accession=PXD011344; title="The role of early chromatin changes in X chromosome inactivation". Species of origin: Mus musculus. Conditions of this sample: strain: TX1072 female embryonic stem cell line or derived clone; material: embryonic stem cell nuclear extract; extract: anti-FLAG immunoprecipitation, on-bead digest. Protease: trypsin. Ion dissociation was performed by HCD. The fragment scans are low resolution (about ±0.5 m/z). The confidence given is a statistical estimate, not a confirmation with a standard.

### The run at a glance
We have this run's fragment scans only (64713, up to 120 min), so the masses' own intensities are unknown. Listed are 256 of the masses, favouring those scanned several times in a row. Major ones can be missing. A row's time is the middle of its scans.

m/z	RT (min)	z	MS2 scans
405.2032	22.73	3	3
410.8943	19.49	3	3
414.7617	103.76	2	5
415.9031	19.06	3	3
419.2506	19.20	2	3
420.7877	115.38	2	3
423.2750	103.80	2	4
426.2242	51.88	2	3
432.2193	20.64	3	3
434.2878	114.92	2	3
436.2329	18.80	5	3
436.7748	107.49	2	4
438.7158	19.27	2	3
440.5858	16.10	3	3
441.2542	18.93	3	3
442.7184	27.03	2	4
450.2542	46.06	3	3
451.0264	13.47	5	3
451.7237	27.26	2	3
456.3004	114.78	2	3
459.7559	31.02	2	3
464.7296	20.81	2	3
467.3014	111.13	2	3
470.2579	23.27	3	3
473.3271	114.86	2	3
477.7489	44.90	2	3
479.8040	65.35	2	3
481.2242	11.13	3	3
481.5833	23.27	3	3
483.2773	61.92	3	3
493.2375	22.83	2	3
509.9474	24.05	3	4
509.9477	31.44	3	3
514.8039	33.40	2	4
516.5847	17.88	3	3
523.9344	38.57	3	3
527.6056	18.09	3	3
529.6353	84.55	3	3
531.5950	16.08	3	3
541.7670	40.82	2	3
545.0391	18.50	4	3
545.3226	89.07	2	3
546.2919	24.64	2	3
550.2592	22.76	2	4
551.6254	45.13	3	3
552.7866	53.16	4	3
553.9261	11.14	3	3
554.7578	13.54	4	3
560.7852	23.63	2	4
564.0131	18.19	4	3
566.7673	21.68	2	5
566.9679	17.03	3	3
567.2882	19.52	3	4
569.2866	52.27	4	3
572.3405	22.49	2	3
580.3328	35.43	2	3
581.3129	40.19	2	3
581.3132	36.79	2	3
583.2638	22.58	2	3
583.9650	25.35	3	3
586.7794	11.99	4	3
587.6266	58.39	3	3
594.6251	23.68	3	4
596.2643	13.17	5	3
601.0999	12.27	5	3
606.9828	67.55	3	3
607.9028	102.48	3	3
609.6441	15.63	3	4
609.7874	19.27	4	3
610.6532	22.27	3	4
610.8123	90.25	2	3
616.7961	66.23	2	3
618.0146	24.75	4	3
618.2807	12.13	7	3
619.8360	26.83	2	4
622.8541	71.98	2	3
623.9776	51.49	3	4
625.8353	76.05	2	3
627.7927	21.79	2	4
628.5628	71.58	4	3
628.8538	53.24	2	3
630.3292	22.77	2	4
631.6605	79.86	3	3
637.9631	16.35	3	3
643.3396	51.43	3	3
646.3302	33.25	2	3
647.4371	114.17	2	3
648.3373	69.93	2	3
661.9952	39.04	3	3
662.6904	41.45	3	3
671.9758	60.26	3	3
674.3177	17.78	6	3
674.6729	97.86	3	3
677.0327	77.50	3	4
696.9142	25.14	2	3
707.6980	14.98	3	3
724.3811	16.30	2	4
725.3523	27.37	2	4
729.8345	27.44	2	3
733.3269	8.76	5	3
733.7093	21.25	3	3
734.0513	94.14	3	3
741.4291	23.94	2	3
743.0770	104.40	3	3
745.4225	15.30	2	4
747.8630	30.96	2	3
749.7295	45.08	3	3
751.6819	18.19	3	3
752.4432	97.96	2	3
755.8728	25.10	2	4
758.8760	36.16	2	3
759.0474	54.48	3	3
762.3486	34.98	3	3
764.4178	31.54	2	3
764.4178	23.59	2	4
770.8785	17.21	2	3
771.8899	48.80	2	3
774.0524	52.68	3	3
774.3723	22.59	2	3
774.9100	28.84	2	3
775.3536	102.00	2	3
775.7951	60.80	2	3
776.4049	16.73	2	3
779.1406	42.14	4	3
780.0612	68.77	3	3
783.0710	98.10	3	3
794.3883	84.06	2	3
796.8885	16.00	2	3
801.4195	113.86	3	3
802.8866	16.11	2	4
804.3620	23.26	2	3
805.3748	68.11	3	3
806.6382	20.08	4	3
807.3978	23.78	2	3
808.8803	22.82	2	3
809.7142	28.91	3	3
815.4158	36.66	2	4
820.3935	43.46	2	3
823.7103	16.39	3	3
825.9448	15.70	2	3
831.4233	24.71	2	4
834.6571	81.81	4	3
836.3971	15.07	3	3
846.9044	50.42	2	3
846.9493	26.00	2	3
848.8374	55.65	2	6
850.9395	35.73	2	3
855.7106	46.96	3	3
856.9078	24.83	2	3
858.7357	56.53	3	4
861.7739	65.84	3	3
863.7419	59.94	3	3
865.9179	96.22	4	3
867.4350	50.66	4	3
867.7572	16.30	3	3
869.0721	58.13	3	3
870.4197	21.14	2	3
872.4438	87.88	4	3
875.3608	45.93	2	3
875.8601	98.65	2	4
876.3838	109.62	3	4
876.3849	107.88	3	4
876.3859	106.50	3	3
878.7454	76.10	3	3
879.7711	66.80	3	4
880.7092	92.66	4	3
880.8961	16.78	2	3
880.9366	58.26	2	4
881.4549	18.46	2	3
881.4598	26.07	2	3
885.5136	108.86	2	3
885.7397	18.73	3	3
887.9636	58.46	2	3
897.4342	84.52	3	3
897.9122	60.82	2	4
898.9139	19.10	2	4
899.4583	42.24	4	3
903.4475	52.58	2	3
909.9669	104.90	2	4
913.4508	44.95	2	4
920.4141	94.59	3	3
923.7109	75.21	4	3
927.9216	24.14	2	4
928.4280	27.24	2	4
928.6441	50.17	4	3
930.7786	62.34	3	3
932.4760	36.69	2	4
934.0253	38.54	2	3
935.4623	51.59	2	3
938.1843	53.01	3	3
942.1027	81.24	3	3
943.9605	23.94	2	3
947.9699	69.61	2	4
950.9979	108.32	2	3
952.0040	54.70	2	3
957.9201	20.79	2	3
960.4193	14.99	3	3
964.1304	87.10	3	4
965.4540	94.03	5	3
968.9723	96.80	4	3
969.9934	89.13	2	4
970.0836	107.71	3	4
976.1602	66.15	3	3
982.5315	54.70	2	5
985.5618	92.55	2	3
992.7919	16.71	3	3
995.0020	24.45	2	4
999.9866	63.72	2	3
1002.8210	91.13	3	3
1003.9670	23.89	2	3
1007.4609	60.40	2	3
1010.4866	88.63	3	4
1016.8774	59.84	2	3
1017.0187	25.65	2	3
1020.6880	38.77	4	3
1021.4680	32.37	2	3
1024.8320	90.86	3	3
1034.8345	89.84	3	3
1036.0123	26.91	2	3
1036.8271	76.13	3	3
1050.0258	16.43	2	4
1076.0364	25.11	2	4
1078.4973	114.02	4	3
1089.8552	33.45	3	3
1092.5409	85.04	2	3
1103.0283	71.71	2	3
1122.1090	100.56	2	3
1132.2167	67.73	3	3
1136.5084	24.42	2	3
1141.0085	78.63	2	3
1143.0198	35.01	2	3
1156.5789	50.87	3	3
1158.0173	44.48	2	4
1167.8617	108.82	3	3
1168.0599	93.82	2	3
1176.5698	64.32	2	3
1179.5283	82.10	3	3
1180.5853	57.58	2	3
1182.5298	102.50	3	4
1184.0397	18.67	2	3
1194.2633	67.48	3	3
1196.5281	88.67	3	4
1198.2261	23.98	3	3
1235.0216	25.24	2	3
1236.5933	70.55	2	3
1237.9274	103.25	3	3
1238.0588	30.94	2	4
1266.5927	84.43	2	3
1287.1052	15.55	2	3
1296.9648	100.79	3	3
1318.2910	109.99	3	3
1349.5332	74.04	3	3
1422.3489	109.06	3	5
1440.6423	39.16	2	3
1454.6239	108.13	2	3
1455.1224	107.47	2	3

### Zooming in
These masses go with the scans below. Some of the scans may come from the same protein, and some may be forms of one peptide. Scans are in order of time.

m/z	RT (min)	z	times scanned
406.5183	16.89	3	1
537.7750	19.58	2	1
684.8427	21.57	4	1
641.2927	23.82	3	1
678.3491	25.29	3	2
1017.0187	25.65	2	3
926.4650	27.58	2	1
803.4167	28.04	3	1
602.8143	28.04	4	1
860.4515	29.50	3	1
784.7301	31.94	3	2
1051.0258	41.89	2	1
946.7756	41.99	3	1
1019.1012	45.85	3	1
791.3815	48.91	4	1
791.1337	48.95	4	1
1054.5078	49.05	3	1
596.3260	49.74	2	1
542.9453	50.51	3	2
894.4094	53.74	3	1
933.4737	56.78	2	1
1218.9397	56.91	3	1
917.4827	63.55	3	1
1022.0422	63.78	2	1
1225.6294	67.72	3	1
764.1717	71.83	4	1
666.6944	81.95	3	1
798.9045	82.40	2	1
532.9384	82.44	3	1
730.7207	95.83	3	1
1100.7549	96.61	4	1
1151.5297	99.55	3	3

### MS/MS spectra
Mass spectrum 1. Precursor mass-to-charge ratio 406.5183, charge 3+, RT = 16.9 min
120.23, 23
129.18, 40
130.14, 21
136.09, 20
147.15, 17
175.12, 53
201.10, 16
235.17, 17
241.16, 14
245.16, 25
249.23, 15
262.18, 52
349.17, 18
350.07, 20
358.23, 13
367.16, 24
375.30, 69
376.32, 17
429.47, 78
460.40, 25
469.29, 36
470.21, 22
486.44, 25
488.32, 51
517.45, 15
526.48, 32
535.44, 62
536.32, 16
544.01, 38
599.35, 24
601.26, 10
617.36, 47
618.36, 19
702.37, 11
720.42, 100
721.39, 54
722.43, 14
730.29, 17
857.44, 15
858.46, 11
Best match: MDNHCELLSR (confidence 0.99)
Source protein: Protein Daple (Ccdc88c, Q6VGS5)
Interpreted peaks:
175.12,y1
262.18,y2
375.30,y3
488.32,y4
617.36,y5
720.42,y6
857.44,y7
429.47,y7^2
486.44,y8^2
544.01,y9^2
601.26,b5
730.29,b6
358.23,y3-17
599.35,y5-18
702.37,y6-18
245.16,y2-17 or y4^2
376.32,y3 iso1
618.36,y5 iso1
721.39,y6 iso1

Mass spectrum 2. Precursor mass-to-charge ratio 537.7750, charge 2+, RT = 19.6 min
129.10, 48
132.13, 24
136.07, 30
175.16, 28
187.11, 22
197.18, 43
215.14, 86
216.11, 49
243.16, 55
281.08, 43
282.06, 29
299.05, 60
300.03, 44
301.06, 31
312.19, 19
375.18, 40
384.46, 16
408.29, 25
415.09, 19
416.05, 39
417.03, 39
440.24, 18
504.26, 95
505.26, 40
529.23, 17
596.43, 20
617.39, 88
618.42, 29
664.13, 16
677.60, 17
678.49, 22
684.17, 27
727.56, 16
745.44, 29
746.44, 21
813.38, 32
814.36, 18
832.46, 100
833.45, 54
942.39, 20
Best match: ELSQLEAER (confidence 0.99)
Source protein: Protein Daple (Ccdc88c, Q6VGS5)
Interpreted peaks:
175.16,y1
375.18,y3
504.26,y4
617.39,y5
745.44,y6
832.46,y7
243.16,b2
312.19,b3-18
440.24,b4-18
215.14,a2
505.26,y4 iso1
618.42,y5 iso1
833.45,y7 iso1

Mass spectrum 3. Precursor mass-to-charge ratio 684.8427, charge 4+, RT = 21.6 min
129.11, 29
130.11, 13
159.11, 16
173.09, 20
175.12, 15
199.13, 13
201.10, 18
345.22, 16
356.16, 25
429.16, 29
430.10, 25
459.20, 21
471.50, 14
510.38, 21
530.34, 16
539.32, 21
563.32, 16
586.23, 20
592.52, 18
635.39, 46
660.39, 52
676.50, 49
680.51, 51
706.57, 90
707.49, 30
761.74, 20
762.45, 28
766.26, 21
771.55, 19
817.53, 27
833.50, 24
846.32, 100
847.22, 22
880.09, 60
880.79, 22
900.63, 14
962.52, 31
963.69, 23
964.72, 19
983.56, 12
Best match: VTSHQEKEAWEPSHKEATMELLR (confidence 0.99)
Source protein: Protein Daple (Ccdc88c, Q6VGS5)
Interpreted peaks:
175.12,y1
530.34,y4
762.45,y6
833.50,y7
962.52,y8
706.57,y12^2
471.50,y12^3
846.32,y21^3
880.09,y22^3
201.10,b2
592.52,b15^3
635.39,b16^3
173.09,a2
680.51,prec-18^4
159.11,imm(W)
963.69,y8 iso1

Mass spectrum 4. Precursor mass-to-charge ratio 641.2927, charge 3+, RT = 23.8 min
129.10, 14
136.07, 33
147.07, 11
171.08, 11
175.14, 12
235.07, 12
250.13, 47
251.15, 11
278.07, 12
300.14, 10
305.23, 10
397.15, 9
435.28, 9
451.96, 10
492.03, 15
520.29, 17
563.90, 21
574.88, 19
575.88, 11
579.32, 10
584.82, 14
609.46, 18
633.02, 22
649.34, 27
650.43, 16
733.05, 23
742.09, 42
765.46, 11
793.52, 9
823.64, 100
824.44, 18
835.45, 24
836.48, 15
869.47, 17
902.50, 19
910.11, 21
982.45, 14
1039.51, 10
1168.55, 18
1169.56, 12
Best match: ALRYAHNNDDTMLECR (confidence 0.80); or anything else (confidence 0.20)
Source protein: 43 kDa receptor-associated protein of the synapse (Rapsn, P12672), if the peptide is right
Interpreted peaks:
175.14,y1
278.07,y2
520.29,y4
982.45,y8
492.03,y8^2
869.47,y14^2
171.08,b3^2
136.07,imm(Y)

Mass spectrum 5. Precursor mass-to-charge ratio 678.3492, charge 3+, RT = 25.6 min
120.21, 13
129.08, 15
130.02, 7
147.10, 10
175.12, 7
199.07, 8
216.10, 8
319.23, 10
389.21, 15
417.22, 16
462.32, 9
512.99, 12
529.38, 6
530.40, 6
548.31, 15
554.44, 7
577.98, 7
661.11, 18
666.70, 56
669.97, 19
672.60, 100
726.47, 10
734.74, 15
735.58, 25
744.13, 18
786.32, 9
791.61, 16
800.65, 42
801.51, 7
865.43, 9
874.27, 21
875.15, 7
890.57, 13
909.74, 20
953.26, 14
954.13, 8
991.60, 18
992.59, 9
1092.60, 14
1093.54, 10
Best match: QSAFLQEHTTTLQTQTAK (confidence 0.99)
Source protein: Protein Daple (Ccdc88c, Q6VGS5)
Interpreted peaks:
147.10,y1
319.23,y3
548.31,y5
890.57,y8
991.60,y9
1092.60,y10
744.13,y13^2
800.65,y14^2
874.27,y15^2
909.74,y16^2
953.26,y17^2
216.10,b2
129.08,y1-18
791.61,y14-18^2
199.07,b2-17
417.22,b4-17
529.38,b5-18
786.32,b7-18
512.99,b9-18^2
865.43,y15-17^2 or y15-18^2
672.60,prec-18^3
120.21,imm(F)
992.59,y9 iso1
1093.54,y10 iso1

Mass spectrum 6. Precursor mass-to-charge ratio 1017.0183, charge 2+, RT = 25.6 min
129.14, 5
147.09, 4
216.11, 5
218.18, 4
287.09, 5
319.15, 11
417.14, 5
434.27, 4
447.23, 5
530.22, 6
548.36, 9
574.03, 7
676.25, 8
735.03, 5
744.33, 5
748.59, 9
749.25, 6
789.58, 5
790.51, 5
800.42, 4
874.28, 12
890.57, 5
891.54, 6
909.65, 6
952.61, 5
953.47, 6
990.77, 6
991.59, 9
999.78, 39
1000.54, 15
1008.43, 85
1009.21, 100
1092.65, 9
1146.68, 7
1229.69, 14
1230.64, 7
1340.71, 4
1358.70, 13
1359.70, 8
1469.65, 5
The same neutral mass as scan 5, at another charge and at about the same time. Recurring here: scan 5's y3, y5, y8, y9, y10, y14^2, y15^2 and y16^2.
Best match: QSAFLQEHTTTLQTQTAK (confidence 0.99)
Source protein: Protein Daple (Ccdc88c, Q6VGS5)
Interpreted peaks:
147.09,y1
218.18,y2
319.15,y3
447.23,y4
548.36,y5
789.58,y7
890.57,y8
991.59,y9
1092.65,y10
1229.69,y11
1358.70,y12
800.42,y14^2
874.28,y15^2
909.65,y16^2
216.11,b2
287.09,b3
434.27,b4
129.14,y1-18
417.14,b4-17
530.22,b5-17
1008.43,prec-18^2
1230.64,y11 iso1
1359.70,y12 iso1

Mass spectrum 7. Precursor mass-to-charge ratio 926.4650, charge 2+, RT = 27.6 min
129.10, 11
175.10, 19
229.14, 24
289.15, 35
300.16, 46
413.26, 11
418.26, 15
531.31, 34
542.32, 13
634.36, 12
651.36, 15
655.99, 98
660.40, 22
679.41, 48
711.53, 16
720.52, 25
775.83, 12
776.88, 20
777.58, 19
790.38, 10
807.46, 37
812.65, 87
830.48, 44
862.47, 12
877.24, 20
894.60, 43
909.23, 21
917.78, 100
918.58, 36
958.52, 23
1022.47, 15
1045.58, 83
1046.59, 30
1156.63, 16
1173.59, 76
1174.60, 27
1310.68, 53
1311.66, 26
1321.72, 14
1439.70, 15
Best match: VEALEHQSQGLELENR (confidence 0.99)
Source protein: Protein Daple (Ccdc88c, Q6VGS5)
Interpreted peaks:
175.10,y1
289.15,y2
418.26,y3
531.31,y4
660.40,y5
830.48,y7
958.52,y8
1045.58,y9
1173.59,y10
1310.68,y11
655.99,y11^2
1439.70,y12
720.52,y12^2
776.88,y13^2
812.65,y14^2
877.24,y15^2
229.14,b2
300.16,b3
413.26,b4
542.32,b5
679.41,b6
807.46,b7
894.60,b8
1022.47,b9
1321.72,b12
1156.63,y10-17
711.53,y12-18^2
790.38,b7-17
651.36,a6
917.78,prec-18^2
1046.59,y9 iso1
1311.66,y11 iso1

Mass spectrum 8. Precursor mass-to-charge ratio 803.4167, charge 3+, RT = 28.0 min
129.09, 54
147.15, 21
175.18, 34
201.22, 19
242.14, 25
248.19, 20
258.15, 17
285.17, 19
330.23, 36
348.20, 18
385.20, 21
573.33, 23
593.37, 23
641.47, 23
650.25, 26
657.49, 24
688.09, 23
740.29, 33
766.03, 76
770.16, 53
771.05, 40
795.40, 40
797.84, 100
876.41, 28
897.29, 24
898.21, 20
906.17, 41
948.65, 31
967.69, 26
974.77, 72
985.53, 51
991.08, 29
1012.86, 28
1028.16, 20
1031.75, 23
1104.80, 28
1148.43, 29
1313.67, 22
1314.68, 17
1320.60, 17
Best match: ISFLHQQLKGEYEELHAHTK (confidence 0.99)
Source protein: Protein Daple (Ccdc88c, Q6VGS5)
Interpreted peaks:
147.15,y1
248.19,y2
385.20,y3
593.37,y5
1313.67,y11
657.49,y11^2
906.17,y15^2
974.77,y16^2
650.25,y16^3
1104.80,y18^2
1148.43,y19^2
766.03,y19^3
201.22,b2
348.20,b3
967.69,b8
641.47,b11^2
1012.86,b17^2
129.09,y1-18
330.23,b3-18
797.84,prec-18^3
1314.68,y11 iso1

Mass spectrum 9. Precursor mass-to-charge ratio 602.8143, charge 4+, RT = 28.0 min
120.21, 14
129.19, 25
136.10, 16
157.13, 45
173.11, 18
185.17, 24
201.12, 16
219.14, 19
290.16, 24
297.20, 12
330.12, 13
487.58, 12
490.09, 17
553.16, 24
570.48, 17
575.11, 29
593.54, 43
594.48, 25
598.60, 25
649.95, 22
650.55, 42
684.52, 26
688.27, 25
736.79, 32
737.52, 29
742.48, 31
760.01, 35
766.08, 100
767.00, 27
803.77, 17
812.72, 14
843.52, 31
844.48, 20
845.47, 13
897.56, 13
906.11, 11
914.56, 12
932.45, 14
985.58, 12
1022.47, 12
The same neutral mass as scan 8, at another charge and at about the same time. Shared peaks include that scan's b2, y5, y15^2 and y19^3.
Best match: ISFLHQQLKGEYEELHAHTK (confidence 0.90)
Source protein: Protein Daple (Ccdc88c, Q6VGS5)
Interpreted peaks:
593.54,y5
297.20,y5^2
906.11,y15^2
736.79,y18^3
766.08,y19^3
201.12,b2
129.19,y1-18
330.12,b3-18
173.11,a2
120.21,imm(F)
136.10,imm(Y)

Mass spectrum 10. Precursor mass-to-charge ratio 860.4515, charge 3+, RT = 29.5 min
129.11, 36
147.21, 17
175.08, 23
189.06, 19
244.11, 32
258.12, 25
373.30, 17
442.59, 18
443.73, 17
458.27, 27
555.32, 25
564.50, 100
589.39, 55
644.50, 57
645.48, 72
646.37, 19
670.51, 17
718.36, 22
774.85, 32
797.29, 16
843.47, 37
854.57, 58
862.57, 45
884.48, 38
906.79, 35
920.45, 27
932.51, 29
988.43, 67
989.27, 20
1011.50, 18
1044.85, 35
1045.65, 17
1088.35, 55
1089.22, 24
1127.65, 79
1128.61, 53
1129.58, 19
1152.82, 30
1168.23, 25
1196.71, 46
Best match: GSIDALFNVIPPTSALGACFVFNPK as its M+1 isotope (confidence 0.60); or anything else (confidence 0.40)
Source protein: Hydrocephalus-inducing protein (Hydin, Q80W93), if the peptide is right
Interpreted peaks:
147.21,y1
244.11,y2
854.57,y7
774.85,y15^2
1011.50,y19^2
258.12,b3
373.30,b4
1127.65,b11
564.50,b11^2
988.43,b20^2
1168.23,b23^2
129.11,y1-18
1128.61,b11 iso1

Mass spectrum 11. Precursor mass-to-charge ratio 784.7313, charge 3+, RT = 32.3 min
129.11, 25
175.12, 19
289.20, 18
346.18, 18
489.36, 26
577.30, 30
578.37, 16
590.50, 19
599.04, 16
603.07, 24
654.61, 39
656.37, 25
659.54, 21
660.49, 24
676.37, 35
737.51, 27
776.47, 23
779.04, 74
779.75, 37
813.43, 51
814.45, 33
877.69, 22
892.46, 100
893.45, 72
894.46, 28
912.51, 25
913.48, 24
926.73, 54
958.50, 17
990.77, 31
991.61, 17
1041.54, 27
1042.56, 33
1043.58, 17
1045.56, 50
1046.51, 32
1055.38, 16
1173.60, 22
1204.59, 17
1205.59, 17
Relative to scan 7, the neutral mass is about 500.26 Da heavier. Shared peaks include that scan's y1, y2, y5, y8, y9 and y10. Shifted by that mass: that scan's b5 to 1042.56 (b10 here).
Best match: AATEKVEALEHQSQGLELENR (confidence 0.99)
Source protein: Protein Daple (Ccdc88c, Q6VGS5)
Interpreted peaks:
175.12,y1
289.20,y2
660.49,y5
958.50,y8
1045.56,y9
1173.60,y10
926.73,y16^2
990.77,y17^2
1055.38,y18^2
737.51,y19^3
1042.56,b10
590.50,b11^2
654.61,b12^2
813.43,y7-17
779.04,prec-18^3
814.45,y7-17 iso1
1043.58,b10 iso1
1046.51,y9 iso1

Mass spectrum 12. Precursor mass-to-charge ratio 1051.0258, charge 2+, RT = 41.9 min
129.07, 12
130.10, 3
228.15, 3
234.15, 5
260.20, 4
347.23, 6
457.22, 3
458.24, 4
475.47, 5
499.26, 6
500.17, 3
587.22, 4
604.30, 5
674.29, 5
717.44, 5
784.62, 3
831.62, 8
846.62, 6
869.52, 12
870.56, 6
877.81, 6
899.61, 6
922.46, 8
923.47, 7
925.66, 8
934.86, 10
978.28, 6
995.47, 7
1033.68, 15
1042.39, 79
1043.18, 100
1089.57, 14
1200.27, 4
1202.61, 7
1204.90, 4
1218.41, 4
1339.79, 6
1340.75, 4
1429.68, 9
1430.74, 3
Best match: QSMKESAHLGWELEQLSK (confidence 0.99)
Source protein: Protein Daple (Ccdc88c, Q6VGS5)
Interpreted peaks:
234.15,y2
717.44,y6
846.62,y7
1089.57,y9
1202.61,y10
1339.79,y11
899.61,b8
129.07,y1-18
587.22,b5-17
674.29,b6-17
995.47,b9-17
925.66,b16-18^2
934.86,b16^2 or y16-18^2
1042.39,prec-18^2
1340.75,y11 iso1

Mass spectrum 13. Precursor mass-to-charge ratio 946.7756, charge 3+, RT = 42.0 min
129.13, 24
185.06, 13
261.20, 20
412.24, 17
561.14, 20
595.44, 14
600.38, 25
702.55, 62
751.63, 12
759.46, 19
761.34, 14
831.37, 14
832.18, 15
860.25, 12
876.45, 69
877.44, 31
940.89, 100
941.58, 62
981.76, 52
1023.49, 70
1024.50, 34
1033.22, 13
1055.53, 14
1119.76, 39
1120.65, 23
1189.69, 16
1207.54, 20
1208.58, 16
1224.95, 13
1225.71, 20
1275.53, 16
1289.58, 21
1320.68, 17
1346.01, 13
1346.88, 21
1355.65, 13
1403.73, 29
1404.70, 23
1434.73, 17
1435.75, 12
Best match: RQFEAEDFPSLNPEYEREPNQNK as its M+1 isotope (confidence 0.50); or RQFEAEDFPSLN[Deamidated]PEYEREPNQNK (confidence 0.35)
A deamidated peptide is hard to tell from a heavier isotope of the unmodified one.
Source protein: Vasculin (Gpbp1, Q6NXH3)
Interpreted peaks (best match):
261.20,y2
600.38,y5
1403.73,y11
702.55,y11^2
759.46,y12^2
981.76,y16^2
761.34,b6
876.45,b7
1023.49,b8
1207.54,b10
1320.68,b11
1434.73,b12
831.37,b14^2
1119.76,b18^2
1224.95,b20^2
1346.01,b22^2
129.13,a1 or y1-18
561.14,b9^2 or b4
1289.58,b21^2 or y10-17
940.89,prec-18^3
877.44,b7 iso1
1024.50,b8 iso1
1208.58,b10 iso1
1404.70,y11 iso1
1435.75,b12 iso1

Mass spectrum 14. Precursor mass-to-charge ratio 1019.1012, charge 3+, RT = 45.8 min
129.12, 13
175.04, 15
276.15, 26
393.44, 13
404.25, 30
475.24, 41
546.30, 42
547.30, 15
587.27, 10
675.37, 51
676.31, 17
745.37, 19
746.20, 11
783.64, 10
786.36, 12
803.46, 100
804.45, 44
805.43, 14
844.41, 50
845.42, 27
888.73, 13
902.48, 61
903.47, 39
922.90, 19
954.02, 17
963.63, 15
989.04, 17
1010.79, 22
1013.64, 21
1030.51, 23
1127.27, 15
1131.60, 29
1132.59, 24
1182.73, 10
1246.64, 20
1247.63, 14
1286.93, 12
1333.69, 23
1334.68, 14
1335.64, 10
Best match: KEAEESAVCAVED[Dehydrated]M[Oxidation]ECSDTQVQEAAQTR (confidence 0.35); or KEAEESAVCAVE[Dehydrated]DM[Oxidation]ECSDTQVQEAAQTR (confidence 0.25); or KEAEESAVCAVEDM[Oxidation]E[Dehydrated]CSDTQVQEAAQTR (confidence 0.20); or anything else (confidence 0.20)
Too few site-determining ions to place the modification firmly.
Source protein: Serine/threonine-protein kinase VRK1 (Vrk1, Q80X41), if the peptide is right
Interpreted peaks (best match):
175.04,y1
276.15,y2
404.25,y3
475.24,y4
546.30,y5
675.37,y6
803.46,y7
902.48,y8
1030.51,y9
1131.60,y10
1333.69,y12
783.64,y14^2
587.27,b5
745.37,b7
844.41,b8
1013.64,b19^2
1127.27,b21^2
786.36,y7-17
954.02,b18-18^2
1182.73,y22-18^2 or b22-17^2
547.30,y5 iso1
676.31,y6 iso1
746.20,b7 iso1
804.45,y7 iso1
845.42,b8 iso1
903.47,y8 iso1
1132.59,y10 iso1
1334.68,y12 iso1

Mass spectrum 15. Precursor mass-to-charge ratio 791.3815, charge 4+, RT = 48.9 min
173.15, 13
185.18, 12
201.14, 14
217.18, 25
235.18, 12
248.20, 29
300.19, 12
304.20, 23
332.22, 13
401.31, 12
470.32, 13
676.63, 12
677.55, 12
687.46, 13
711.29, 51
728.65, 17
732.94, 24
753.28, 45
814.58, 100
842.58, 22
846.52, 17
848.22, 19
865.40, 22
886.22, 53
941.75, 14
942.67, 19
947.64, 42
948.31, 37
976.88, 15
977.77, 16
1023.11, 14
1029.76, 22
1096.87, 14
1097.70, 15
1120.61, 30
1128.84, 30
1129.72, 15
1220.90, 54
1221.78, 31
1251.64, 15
Best match: FSSPDSTPSPTSSLSSEDKQHLAVELADTK as its M+1 isotope (confidence 0.45); or FSSPDSTPSPTSSLSSEDKQ[Deamidated]HLAVELADTK (confidence 0.35); or anything else (confidence 0.20)
A deamidated peptide is hard to tell from a heavier isotope of the unmodified one.
Source protein: Protein Daple (Ccdc88c, Q6VGS5), if the peptide is right
Interpreted peaks (best match):
248.20,y2
846.52,y8
842.58,y15^2
886.22,y16^2
942.67,y17^2
1029.76,y19^2
1128.84,y21^2
1220.90,y23^2
947.64,y27^3
235.18,b2
217.18,b2-18
304.20,b3-18
976.88,y28^3 or y18-18^2

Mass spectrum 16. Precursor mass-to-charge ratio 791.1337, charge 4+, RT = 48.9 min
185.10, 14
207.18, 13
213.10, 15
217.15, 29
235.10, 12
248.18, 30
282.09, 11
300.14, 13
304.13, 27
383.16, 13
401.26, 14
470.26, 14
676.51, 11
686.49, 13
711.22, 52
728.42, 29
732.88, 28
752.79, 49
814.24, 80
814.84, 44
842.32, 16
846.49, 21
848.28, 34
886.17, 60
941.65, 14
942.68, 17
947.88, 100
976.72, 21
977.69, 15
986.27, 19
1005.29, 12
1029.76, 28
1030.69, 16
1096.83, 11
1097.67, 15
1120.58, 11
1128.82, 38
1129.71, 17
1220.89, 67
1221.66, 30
Best match: FSSPDSTPSPTSSLSSEDKQHLAVELADTK (confidence 0.99)
Source protein: Protein Daple (Ccdc88c, Q6VGS5)
Interpreted peaks:
248.18,y2
676.51,y6
846.49,y8
1096.83,y10
886.17,y16^2
942.68,y17^2
986.27,y18^2
1029.76,y19^2
1128.82,y21^2
752.79,y21^3
1220.89,y23^2
814.24,y23^3
947.88,y27^3
976.72,y28^3
235.10,b2
848.28,b17^2
217.15,b2-18
304.13,b3-18
401.26,b4-18
207.18,a2
941.65,y9-18 or y27-18^3

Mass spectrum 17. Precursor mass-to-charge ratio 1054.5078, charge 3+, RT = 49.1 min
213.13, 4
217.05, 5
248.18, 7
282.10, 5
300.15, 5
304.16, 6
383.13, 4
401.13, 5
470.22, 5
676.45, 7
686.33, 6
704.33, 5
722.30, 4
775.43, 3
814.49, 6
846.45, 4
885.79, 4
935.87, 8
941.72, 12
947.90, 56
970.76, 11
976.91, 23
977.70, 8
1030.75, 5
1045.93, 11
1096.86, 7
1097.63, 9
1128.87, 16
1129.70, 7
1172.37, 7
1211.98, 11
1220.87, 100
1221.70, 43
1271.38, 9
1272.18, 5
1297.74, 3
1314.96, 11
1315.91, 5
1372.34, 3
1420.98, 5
The same neutral mass as scan 16, at another charge and at about the same time. Shared peaks include scan 16's y2, y6, y8, y10, y21^2, y23^2, y23^3 and y27^3.
Best match: FSSPDSTPSPTSSLSSEDKQHLAVELADTK (confidence 0.90)
Source protein: Protein Daple (Ccdc88c, Q6VGS5)
Interpreted peaks:
248.18,y2
676.45,y6
775.43,y7
846.45,y8
1096.86,y10
1128.87,y21^2
1172.37,y22^2
1220.87,y23^2
814.49,y23^3
1271.38,y24^2
1314.96,y25^2
1372.34,y26^2
1420.98,y27^2
947.90,y27^3
722.30,b7
1211.98,y23-18^2
970.76,y28-18^3
217.05,b2-18
304.16,b3-18
704.33,b7-18
941.72,y9-18 or y27-18^3
976.91,y28^3 or y18-18^2

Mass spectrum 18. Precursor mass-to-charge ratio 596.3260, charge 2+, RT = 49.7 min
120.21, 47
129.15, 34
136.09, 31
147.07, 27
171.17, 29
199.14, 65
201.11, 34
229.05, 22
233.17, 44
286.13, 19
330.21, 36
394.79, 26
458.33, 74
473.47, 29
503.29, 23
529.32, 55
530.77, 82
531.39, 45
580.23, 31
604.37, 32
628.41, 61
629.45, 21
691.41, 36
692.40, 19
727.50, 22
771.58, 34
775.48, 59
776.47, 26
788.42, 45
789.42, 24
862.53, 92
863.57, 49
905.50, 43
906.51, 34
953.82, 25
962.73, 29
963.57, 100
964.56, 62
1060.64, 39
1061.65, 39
Best match: MPTSFVAPTIK (confidence 0.99)
Source protein: Protein Daple (Ccdc88c, Q6VGS5)
Interpreted peaks:
147.07,y1
458.33,y4
529.32,y5
628.41,y6
775.48,y7
862.53,y8
963.57,y9
1060.64,y10
530.77,y10^2
229.05,b2
330.21,b3
129.15,y1-18
473.47,y9-18^2
201.11,a2
120.21,imm(F)
629.45,y6 iso1
776.47,y7 iso1
863.57,y8 iso1
964.56,y9 iso1

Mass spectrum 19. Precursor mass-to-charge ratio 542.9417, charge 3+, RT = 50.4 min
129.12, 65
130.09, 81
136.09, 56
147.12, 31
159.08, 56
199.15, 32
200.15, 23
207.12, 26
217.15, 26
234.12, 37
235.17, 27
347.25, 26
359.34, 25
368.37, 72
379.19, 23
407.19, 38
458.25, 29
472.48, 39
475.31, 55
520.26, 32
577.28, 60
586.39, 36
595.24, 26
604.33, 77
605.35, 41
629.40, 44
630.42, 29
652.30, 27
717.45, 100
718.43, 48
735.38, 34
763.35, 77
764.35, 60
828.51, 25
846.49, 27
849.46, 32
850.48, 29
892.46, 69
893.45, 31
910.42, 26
Against scan 12, this peptide measures about 474.23 Da lighter. Recurring here: scan 12's y2, y6 and y7.
Best match: ESAHLGWELEQLSK (confidence 0.99)
Source protein: Protein Daple (Ccdc88c, Q6VGS5)
Interpreted peaks:
147.12,y1
234.12,y2
347.25,y3
475.31,y4
604.33,y5
717.45,y6
359.34,y6^2
846.49,y7
595.24,b6
910.42,b8
129.12,y1-18
458.25,y4-17
407.19,b4-18
520.26,b5-18
217.15,b2 or y2-17
159.08,imm(W)
718.43,y6 iso1

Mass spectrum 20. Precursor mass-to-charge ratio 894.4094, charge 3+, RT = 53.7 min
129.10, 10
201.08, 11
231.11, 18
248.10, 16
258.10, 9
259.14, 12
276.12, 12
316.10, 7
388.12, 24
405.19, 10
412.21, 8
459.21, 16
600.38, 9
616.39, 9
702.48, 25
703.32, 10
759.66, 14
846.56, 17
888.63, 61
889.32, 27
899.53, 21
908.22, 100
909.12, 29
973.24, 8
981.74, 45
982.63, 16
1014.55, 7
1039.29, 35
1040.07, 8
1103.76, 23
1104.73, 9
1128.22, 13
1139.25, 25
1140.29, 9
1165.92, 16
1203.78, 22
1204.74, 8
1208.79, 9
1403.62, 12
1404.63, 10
Best match: QFEAEDFPSLNPEYEREPNQNK (confidence 0.90)
Source protein: Vasculin (Gpbp1, Q6NXH3)
Interpreted peaks:
600.38,y5
1014.55,y8
1403.62,y11
702.48,y11^2
908.22,y15^2
981.74,y16^2
1039.29,y17^2
1103.76,y18^2
1139.25,y19^2
1203.78,y20^2
276.12,b2
405.19,b3
129.10,y1-18
258.10,b2-18
259.14,b2-17
388.12,b3-17
459.21,b4-17
248.10,a2
759.66,y12^2 or y19^3
888.63,prec-18^3
1404.63,y11 iso1

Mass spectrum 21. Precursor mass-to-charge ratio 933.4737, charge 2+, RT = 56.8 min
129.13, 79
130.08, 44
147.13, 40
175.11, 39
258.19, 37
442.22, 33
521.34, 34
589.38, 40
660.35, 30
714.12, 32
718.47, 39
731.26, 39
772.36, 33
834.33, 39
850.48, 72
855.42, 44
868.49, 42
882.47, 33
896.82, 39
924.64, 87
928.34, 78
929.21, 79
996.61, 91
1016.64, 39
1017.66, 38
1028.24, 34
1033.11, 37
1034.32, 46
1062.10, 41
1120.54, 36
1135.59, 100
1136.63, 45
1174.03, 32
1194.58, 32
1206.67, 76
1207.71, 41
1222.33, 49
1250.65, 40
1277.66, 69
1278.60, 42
Best match: LAEQFAAGEVLTDMSRK (confidence 0.90)
Source protein: Serine/threonine-protein kinase VRK1 (Vrk1, Q80X41)
Interpreted peaks:
147.13,y1
521.34,y4
850.48,y7
1135.59,y10
1206.67,y11
1277.66,y12
442.22,b4
589.38,b5
660.35,b6
731.26,b7
1016.64,b10
129.13,y1-18
924.64,prec-18^2
1136.63,y10 iso1
1207.71,y11 iso1
1278.60,y12 iso1

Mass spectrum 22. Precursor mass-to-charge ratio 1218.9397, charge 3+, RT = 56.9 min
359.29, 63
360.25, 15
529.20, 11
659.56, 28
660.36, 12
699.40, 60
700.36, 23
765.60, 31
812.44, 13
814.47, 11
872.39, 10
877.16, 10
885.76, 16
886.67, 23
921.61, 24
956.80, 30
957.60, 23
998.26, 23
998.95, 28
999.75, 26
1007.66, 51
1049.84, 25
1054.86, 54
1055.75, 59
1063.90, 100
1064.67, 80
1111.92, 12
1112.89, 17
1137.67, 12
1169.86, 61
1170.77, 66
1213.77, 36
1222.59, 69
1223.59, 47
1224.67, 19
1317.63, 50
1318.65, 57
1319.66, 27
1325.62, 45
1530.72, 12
Best match: KREDAITQQNTIQNEAATLPDPGTSYLPQDPSR (confidence 0.90)
Source protein: PRKC apoptosis WT1 regulator protein (Pawr, Q925B0)
Interpreted peaks:
359.29,y3
699.40,y6
812.44,y7
1317.63,y12
659.56,y12^2
765.60,y14^2
872.39,y16^2
529.20,b4
814.47,b7
885.76,b15^2
956.80,b17^2
1063.90,b19^2
1111.92,b20^2
1169.86,b21^2
998.26,b18-18^2
1054.86,b19-18^2
998.95,y19-18^2 or b18-17^2
360.25,y3 iso1
700.36,y6 iso1

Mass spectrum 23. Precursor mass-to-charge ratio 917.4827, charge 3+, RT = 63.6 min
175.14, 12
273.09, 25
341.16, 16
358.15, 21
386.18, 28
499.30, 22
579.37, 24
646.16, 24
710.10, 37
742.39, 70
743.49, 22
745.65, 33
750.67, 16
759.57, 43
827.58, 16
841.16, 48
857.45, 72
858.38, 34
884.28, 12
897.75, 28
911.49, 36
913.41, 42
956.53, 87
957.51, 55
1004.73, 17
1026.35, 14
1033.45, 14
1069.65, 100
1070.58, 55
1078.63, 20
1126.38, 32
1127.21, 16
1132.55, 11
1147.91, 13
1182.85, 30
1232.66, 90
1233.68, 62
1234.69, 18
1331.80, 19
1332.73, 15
Best match: ASNLLLSHKNPDQVYLVDYGLAYR as its M+1 isotope (confidence 0.90)
Source protein: Serine/threonine-protein kinase VRK1 (Vrk1, Q80X41)
Interpreted peaks:
175.14,y1
579.37,y5
742.39,y6
857.45,y7
956.53,y8
1232.66,y10
1331.80,y11
1026.35,y17^2
1126.38,y19^2
1182.85,y20^2
273.09,b3
386.18,b4
499.30,b5
1078.63,b10
646.16,b12^2
710.10,b13^2
759.57,b14^2
841.16,b15^2
897.75,b16^2
1004.73,b18^2
827.58,y14-18^2
750.67,b14-18^2
358.15,a4
1069.65,y9 or y18^2
911.49,prec-18^3
743.49,y6 iso1
858.38,y7 iso1
1233.68,y10 iso1
1332.73,y11 iso1

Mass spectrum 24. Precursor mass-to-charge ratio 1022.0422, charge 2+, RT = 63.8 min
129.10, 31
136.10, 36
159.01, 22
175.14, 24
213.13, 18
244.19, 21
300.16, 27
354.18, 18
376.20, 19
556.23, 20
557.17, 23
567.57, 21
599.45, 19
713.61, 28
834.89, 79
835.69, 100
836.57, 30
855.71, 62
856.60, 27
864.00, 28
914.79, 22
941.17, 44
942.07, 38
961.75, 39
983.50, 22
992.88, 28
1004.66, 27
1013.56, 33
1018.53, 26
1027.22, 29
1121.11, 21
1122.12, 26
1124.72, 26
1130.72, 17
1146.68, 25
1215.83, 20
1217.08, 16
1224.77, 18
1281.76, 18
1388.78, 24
Best match: LWQQVELKDAILDDSAAK (confidence 0.90)
Source protein: Protein Daple (Ccdc88c, Q6VGS5)
Interpreted peaks:
376.20,y4
1018.53,y10
1146.68,y11
1388.78,y13
300.16,b2
556.23,b4
834.89,b14^2
129.10,y1-18
159.01,imm(W)

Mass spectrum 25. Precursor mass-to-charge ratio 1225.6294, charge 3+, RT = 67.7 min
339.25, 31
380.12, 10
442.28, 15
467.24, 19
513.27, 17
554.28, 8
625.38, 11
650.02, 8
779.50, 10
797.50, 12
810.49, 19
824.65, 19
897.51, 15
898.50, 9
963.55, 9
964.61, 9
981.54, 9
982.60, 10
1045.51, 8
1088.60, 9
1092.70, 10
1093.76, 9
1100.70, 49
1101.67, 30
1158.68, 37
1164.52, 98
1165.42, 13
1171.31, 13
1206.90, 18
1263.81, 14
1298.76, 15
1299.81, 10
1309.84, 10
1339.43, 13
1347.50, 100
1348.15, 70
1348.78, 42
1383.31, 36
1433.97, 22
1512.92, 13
Best match: LAPLQQSATAPALATGCSSGSN[Deamidated]PQIQHFSPTVAPAVR (confidence 0.35); or LAPLQQSATAPALATGCSSGSNPQ[Deamidated]IQHFSPTVAPAVR (confidence 0.25); or LAPLQQSATAPALATGCSSGSNPQIQ[Deamidated]HFSPTVAPAVR (confidence 0.15); or anything else (confidence 0.25)
Too few site-determining ions to place the modification firmly.
Source protein: Protein Daple (Ccdc88c, Q6VGS5), if the peptide is right
Interpreted peaks (best match):
442.28,y4
513.27,y5
810.49,y8
897.51,y9
1309.84,y12
824.65,y15^2
1092.70,y21^2
1171.31,y23^2
1206.90,y24^2
1263.81,y25^2
1347.50,y27^2
1383.31,y28^2
1433.97,y29^2
1512.92,y31^2
1164.52,y35^3
981.54,b10
963.55,b10-18
898.50,y9 iso1

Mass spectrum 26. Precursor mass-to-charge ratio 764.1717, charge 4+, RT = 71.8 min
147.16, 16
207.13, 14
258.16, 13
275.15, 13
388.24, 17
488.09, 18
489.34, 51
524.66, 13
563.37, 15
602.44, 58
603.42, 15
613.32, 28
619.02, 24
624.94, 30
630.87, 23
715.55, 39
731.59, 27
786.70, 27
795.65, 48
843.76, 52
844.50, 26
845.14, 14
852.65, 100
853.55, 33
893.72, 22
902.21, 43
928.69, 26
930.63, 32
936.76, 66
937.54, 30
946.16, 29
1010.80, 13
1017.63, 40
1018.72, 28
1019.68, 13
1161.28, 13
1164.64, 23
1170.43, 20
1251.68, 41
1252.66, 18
Best match: QLLKEQLQHLETQNVSFSSQILTLQK (confidence 0.99)
Source protein: Protein Daple (Ccdc88c, Q6VGS5)
Interpreted peaks:
147.16,y1
275.15,y2
388.24,y3
489.34,y4
602.44,y5
715.55,y6
930.63,y8
1017.63,y9
1164.64,y10
1251.68,y11
731.59,b12^2
795.65,b13^2
852.65,b14^2
902.21,b15^2
630.87,b16^3
1170.43,b20^2
258.16,y2-17
786.70,b13-18^2
936.76,b16-18^2
1161.28,b20-18^2
843.76,y7 or b14-18^2
603.42,y5 iso1
1018.72,y9 iso1
1252.66,y11 iso1

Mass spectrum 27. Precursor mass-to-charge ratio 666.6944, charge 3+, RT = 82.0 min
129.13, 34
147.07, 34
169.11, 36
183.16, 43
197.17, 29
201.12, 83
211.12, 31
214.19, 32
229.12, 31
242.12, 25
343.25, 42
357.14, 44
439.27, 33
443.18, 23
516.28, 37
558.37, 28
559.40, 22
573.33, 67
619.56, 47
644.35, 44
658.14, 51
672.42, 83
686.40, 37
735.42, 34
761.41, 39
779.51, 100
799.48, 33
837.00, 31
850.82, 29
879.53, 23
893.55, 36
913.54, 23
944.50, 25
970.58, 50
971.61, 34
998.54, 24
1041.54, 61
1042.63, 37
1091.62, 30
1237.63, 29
Best match: DLQLSGFPVAGNLQSQPVK (confidence 0.99)
Source protein: Vasculin (Gpbp1, Q6NXH3)
Interpreted peaks:
147.07,y1
343.25,y3
558.37,y5
686.40,y6
799.48,y7
913.54,y8
970.58,y9
1041.54,y10
1237.63,y12
619.56,y12^2
229.12,b2
357.14,b3
761.41,b7
129.13,y1-18
211.12,b2-18
201.12,a2
971.61,y9 iso1
1042.63,y10 iso1

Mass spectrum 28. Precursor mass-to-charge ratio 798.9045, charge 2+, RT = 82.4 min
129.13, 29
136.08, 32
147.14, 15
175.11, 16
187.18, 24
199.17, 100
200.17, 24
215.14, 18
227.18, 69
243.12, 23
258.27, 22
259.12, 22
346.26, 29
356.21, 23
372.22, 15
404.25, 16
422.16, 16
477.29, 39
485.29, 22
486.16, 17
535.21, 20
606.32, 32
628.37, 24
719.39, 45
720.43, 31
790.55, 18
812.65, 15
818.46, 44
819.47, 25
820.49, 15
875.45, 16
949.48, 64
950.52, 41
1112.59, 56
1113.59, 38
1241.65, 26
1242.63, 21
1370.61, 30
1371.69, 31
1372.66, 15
Best match: LLEEYMVLEMAQK (confidence 0.99)
Source protein: Protein Daple (Ccdc88c, Q6VGS5)
Interpreted peaks:
147.14,y1
346.26,y3
477.29,y4
606.32,y5
719.39,y6
818.46,y7
949.48,y8
1112.59,y9
1241.65,y10
1370.61,y11
227.18,b2
356.21,b3
485.29,b4
129.13,y1-18
199.17,a2
136.08,imm(Y)
819.47,y7 iso1
950.52,y8 iso1
1113.59,y9 iso1
1242.63,y10 iso1
1371.69,y11 iso1

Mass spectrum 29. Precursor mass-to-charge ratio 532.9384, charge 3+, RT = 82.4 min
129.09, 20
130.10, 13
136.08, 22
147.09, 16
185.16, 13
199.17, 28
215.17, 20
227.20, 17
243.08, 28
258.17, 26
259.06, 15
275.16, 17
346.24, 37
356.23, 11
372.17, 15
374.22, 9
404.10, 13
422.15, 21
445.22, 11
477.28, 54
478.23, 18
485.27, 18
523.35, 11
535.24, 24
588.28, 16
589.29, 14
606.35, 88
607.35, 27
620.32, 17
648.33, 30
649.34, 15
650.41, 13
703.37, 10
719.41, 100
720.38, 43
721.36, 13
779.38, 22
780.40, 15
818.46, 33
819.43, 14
The same neutral mass as scan 28, at another charge and at about the same time. Shared peaks include scan 28's b3, b4, y1, y3, y4, y5, y6 and y7.
Best match: LLEEYMVLEMAQK (confidence 0.99)
Source protein: Protein Daple (Ccdc88c, Q6VGS5)
Interpreted peaks:
147.09,y1
275.16,y2
346.24,y3
477.28,y4
606.35,y5
719.41,y6
818.46,y7
227.20,b2
356.23,b3
485.27,b4
648.33,b5
779.38,b6
129.09,y1-18
258.17,y2-17
588.28,y5-18
199.17,a2
620.32,a5
136.08,imm(Y)
478.23,y4 iso1
607.35,y5 iso1
649.34,b5 iso1
720.38,y6 iso1
819.43,y7 iso1

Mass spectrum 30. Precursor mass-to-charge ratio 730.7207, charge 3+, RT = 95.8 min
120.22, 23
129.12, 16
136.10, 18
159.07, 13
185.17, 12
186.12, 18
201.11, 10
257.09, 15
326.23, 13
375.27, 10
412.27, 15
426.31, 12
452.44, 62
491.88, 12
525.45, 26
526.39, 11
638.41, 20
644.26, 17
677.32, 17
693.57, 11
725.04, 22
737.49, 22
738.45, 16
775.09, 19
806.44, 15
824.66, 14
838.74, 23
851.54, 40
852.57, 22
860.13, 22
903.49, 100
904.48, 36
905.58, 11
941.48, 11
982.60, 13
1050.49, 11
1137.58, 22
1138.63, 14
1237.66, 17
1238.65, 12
Best match: SPQVILVNMASFPECTAAAIK (confidence 0.90)
Source protein: Ribosome-recycling factor, mitochondrial (Mrrf, Q9D6S7)
Interpreted peaks:
677.32,y7
806.44,y8
903.49,y9
452.44,y9^2
1050.49,y10
1137.58,y11
185.17,b2
412.27,b4
638.41,b6
737.49,b7
851.54,b8
426.31,b8^2
982.60,b9
491.88,b9^2
644.26,b12^2
129.12,y1-18
824.66,y16-18^2
725.04,prec-18^3
120.22,imm(F)
852.57,b8 iso1
904.48,y9 iso1
1138.63,y11 iso1

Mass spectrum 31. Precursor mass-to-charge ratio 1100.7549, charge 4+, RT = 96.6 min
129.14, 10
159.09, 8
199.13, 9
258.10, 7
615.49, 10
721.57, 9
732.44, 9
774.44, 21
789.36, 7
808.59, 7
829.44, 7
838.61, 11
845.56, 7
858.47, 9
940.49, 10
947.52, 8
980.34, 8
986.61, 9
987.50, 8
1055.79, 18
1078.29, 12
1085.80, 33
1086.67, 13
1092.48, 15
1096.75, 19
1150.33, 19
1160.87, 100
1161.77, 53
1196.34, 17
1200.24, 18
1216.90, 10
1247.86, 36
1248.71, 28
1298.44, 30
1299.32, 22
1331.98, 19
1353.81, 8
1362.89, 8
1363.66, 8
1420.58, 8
Best match: LLKEMGWQEDSEN[Deamidated]DETCAPLTEDEMREFQVISEQLQK (confidence 0.35); or LLKEMGWQEDSENDETCAPLTEDEMREFQVISEQLQK as its M+1 isotope (confidence 0.25); or LLKEMGWQEDSENDETCAPLTEDEMREFQ[Deamidated]VISEQLQK (confidence 0.15); or LLKEMGWQ[Deamidated]EDSENDETCAPLTEDEMREFQVISEQLQK (confidence 0.10)
A deamidated peptide is hard to tell from a heavier isotope of the unmodified one.
Source protein: Vasculin (Gpbp1, Q6NXH3)
Interpreted peaks (best match):
732.44,y6
845.56,y7
940.49,y15^2
1160.87,y19^2
774.44,y19^3
1196.34,y20^2
1247.86,y21^2
1298.44,y22^2
1362.89,y23^2
1420.58,y24^2
947.52,y24^3
615.49,b5
858.47,b7
986.61,b8
129.14,y1-18
258.10,y2-17
1353.81,y23-18^2
199.13,a2
159.09,imm(W)

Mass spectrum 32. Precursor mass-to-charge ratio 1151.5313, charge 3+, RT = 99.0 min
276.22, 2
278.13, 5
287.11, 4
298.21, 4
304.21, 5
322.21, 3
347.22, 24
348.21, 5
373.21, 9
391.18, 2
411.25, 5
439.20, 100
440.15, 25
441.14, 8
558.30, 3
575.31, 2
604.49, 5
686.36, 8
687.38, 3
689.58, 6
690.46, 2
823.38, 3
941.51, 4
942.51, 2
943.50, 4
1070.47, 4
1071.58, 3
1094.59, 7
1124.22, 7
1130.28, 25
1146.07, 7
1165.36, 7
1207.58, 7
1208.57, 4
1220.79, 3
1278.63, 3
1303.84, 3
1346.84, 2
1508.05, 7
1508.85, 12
Best match: THVVRFHECVEETELYCGLCGESIGERNSR (confidence 0.60); or anything else (confidence 0.40)
Source protein: 43 kDa receptor-associated protein of the synapse (Rapsn, P12672), if the peptide is right
Interpreted peaks:
1207.58,y11
689.58,y13^2
943.50,y17^2
1508.85,y26^2
439.20,b7^2
575.31,b5-18

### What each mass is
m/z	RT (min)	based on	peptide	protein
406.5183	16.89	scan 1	MDNHCELLSR	Ccdc88c
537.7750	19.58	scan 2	ELSQLEAER	Ccdc88c
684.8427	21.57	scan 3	VTSHQEKEAWEPSHKEATMELLR	Ccdc88c
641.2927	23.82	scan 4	ALRYAHNNDDTMLECR (uncertain)	Rapsn, if the peptide is right
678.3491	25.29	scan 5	QSAFLQEHTTTLQTQTAK	Ccdc88c
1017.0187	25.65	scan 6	QSAFLQEHTTTLQTQTAK	Ccdc88c
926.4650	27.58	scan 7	VEALEHQSQGLELENR	Ccdc88c
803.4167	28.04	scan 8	ISFLHQQLKGEYEELHAHTK	Ccdc88c
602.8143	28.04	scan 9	ISFLHQQLKGEYEELHAHTK	Ccdc88c
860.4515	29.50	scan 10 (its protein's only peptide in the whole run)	GSIDALFNVIPPTSALGACFVFNPK as its M+1 isotope (uncertain)	Hydin, if the peptide is right (rests on one peptide)
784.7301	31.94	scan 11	AATEKVEALEHQSQGLELENR	Ccdc88c
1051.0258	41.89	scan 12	QSMKESAHLGWELEQLSK	Ccdc88c
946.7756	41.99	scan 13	RQFEAEDFPSLNPEYEREPNQNK as its M+1 isotope (uncertain)	Gpbp1
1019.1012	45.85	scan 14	KEAEESAVCAVED[Dehydrated]M[Oxidation]ECSDTQVQEAAQTR (only a guess)	Vrk1, if the peptide is right
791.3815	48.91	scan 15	FSSPDSTPSPTSSLSSEDKQHLAVELADTK as its M+1 isotope (only a guess)	Ccdc88c, if the peptide is right
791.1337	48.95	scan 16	FSSPDSTPSPTSSLSSEDKQHLAVELADTK	Ccdc88c
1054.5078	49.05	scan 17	FSSPDSTPSPTSSLSSEDKQHLAVELADTK	Ccdc88c
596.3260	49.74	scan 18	MPTSFVAPTIK	Ccdc88c
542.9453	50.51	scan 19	ESAHLGWELEQLSK	Ccdc88c
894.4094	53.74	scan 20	QFEAEDFPSLNPEYEREPNQNK	Gpbp1
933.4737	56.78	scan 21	LAEQFAAGEVLTDMSRK	Vrk1
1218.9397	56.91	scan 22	KREDAITQQNTIQNEAATLPDPGTSYLPQDPSR	Pawr
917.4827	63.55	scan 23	ASNLLLSHKNPDQVYLVDYGLAYR as its M+1 isotope	Vrk1
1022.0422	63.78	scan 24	LWQQVELKDAILDDSAAK	Ccdc88c
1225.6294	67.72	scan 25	LAPLQQSATAPALATGCSSGSN[Deamidated]PQIQHFSPTVAPAVR (only a guess)	Ccdc88c, if the peptide is right
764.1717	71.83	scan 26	QLLKEQLQHLETQNVSFSSQILTLQK	Ccdc88c
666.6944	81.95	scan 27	DLQLSGFPVAGNLQSQPVK	Gpbp1
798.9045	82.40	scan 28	LLEEYMVLEMAQK	Ccdc88c
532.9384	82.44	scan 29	LLEEYMVLEMAQK	Ccdc88c
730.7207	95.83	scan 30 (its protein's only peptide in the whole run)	SPQVILVNMASFPECTAAAIK	Mrrf (rests on one peptide)
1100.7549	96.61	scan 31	LLKEMGWQEDSEN[Deamidated]DETCAPLTEDEMREFQVISEQLQK (uncertain)	Gpbp1
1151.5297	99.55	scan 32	THVVRFHECVEETELYCGLCGESIGERNSR (uncertain)	Rapsn, if the peptide is right

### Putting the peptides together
- Scans 1, 2, 3, 5, 6, 7, 8, 9, 11, 12, 16, 17, 18, 19, 24, 26, 28 and 29: 14 peptides of Protein Daple (Ccdc88c, Q6VGS5). These scans cover residues 231-260, 411-441, 653-673, 785-793, 841-858, 1023-1045, 1065-1108, 1252-1271, 1308-1317 and 1716-1726 of its 2009 residues. Scans 15 and 25 may belong here too.
- Scans 13, 20, 27 and 31: 4 peptides of Vasculin (Gpbp1, Q6NXH3). These scans cover residues 130-152, 182-200 and 388-424 of its 473 residues.
- Scans 21 and 23: 2 peptides of Serine/threonine-protein kinase VRK1 (Vrk1, Q80X41). These scans cover residues 19-35 and 180-203 of its 440 residues. Scan 14 may belong here too.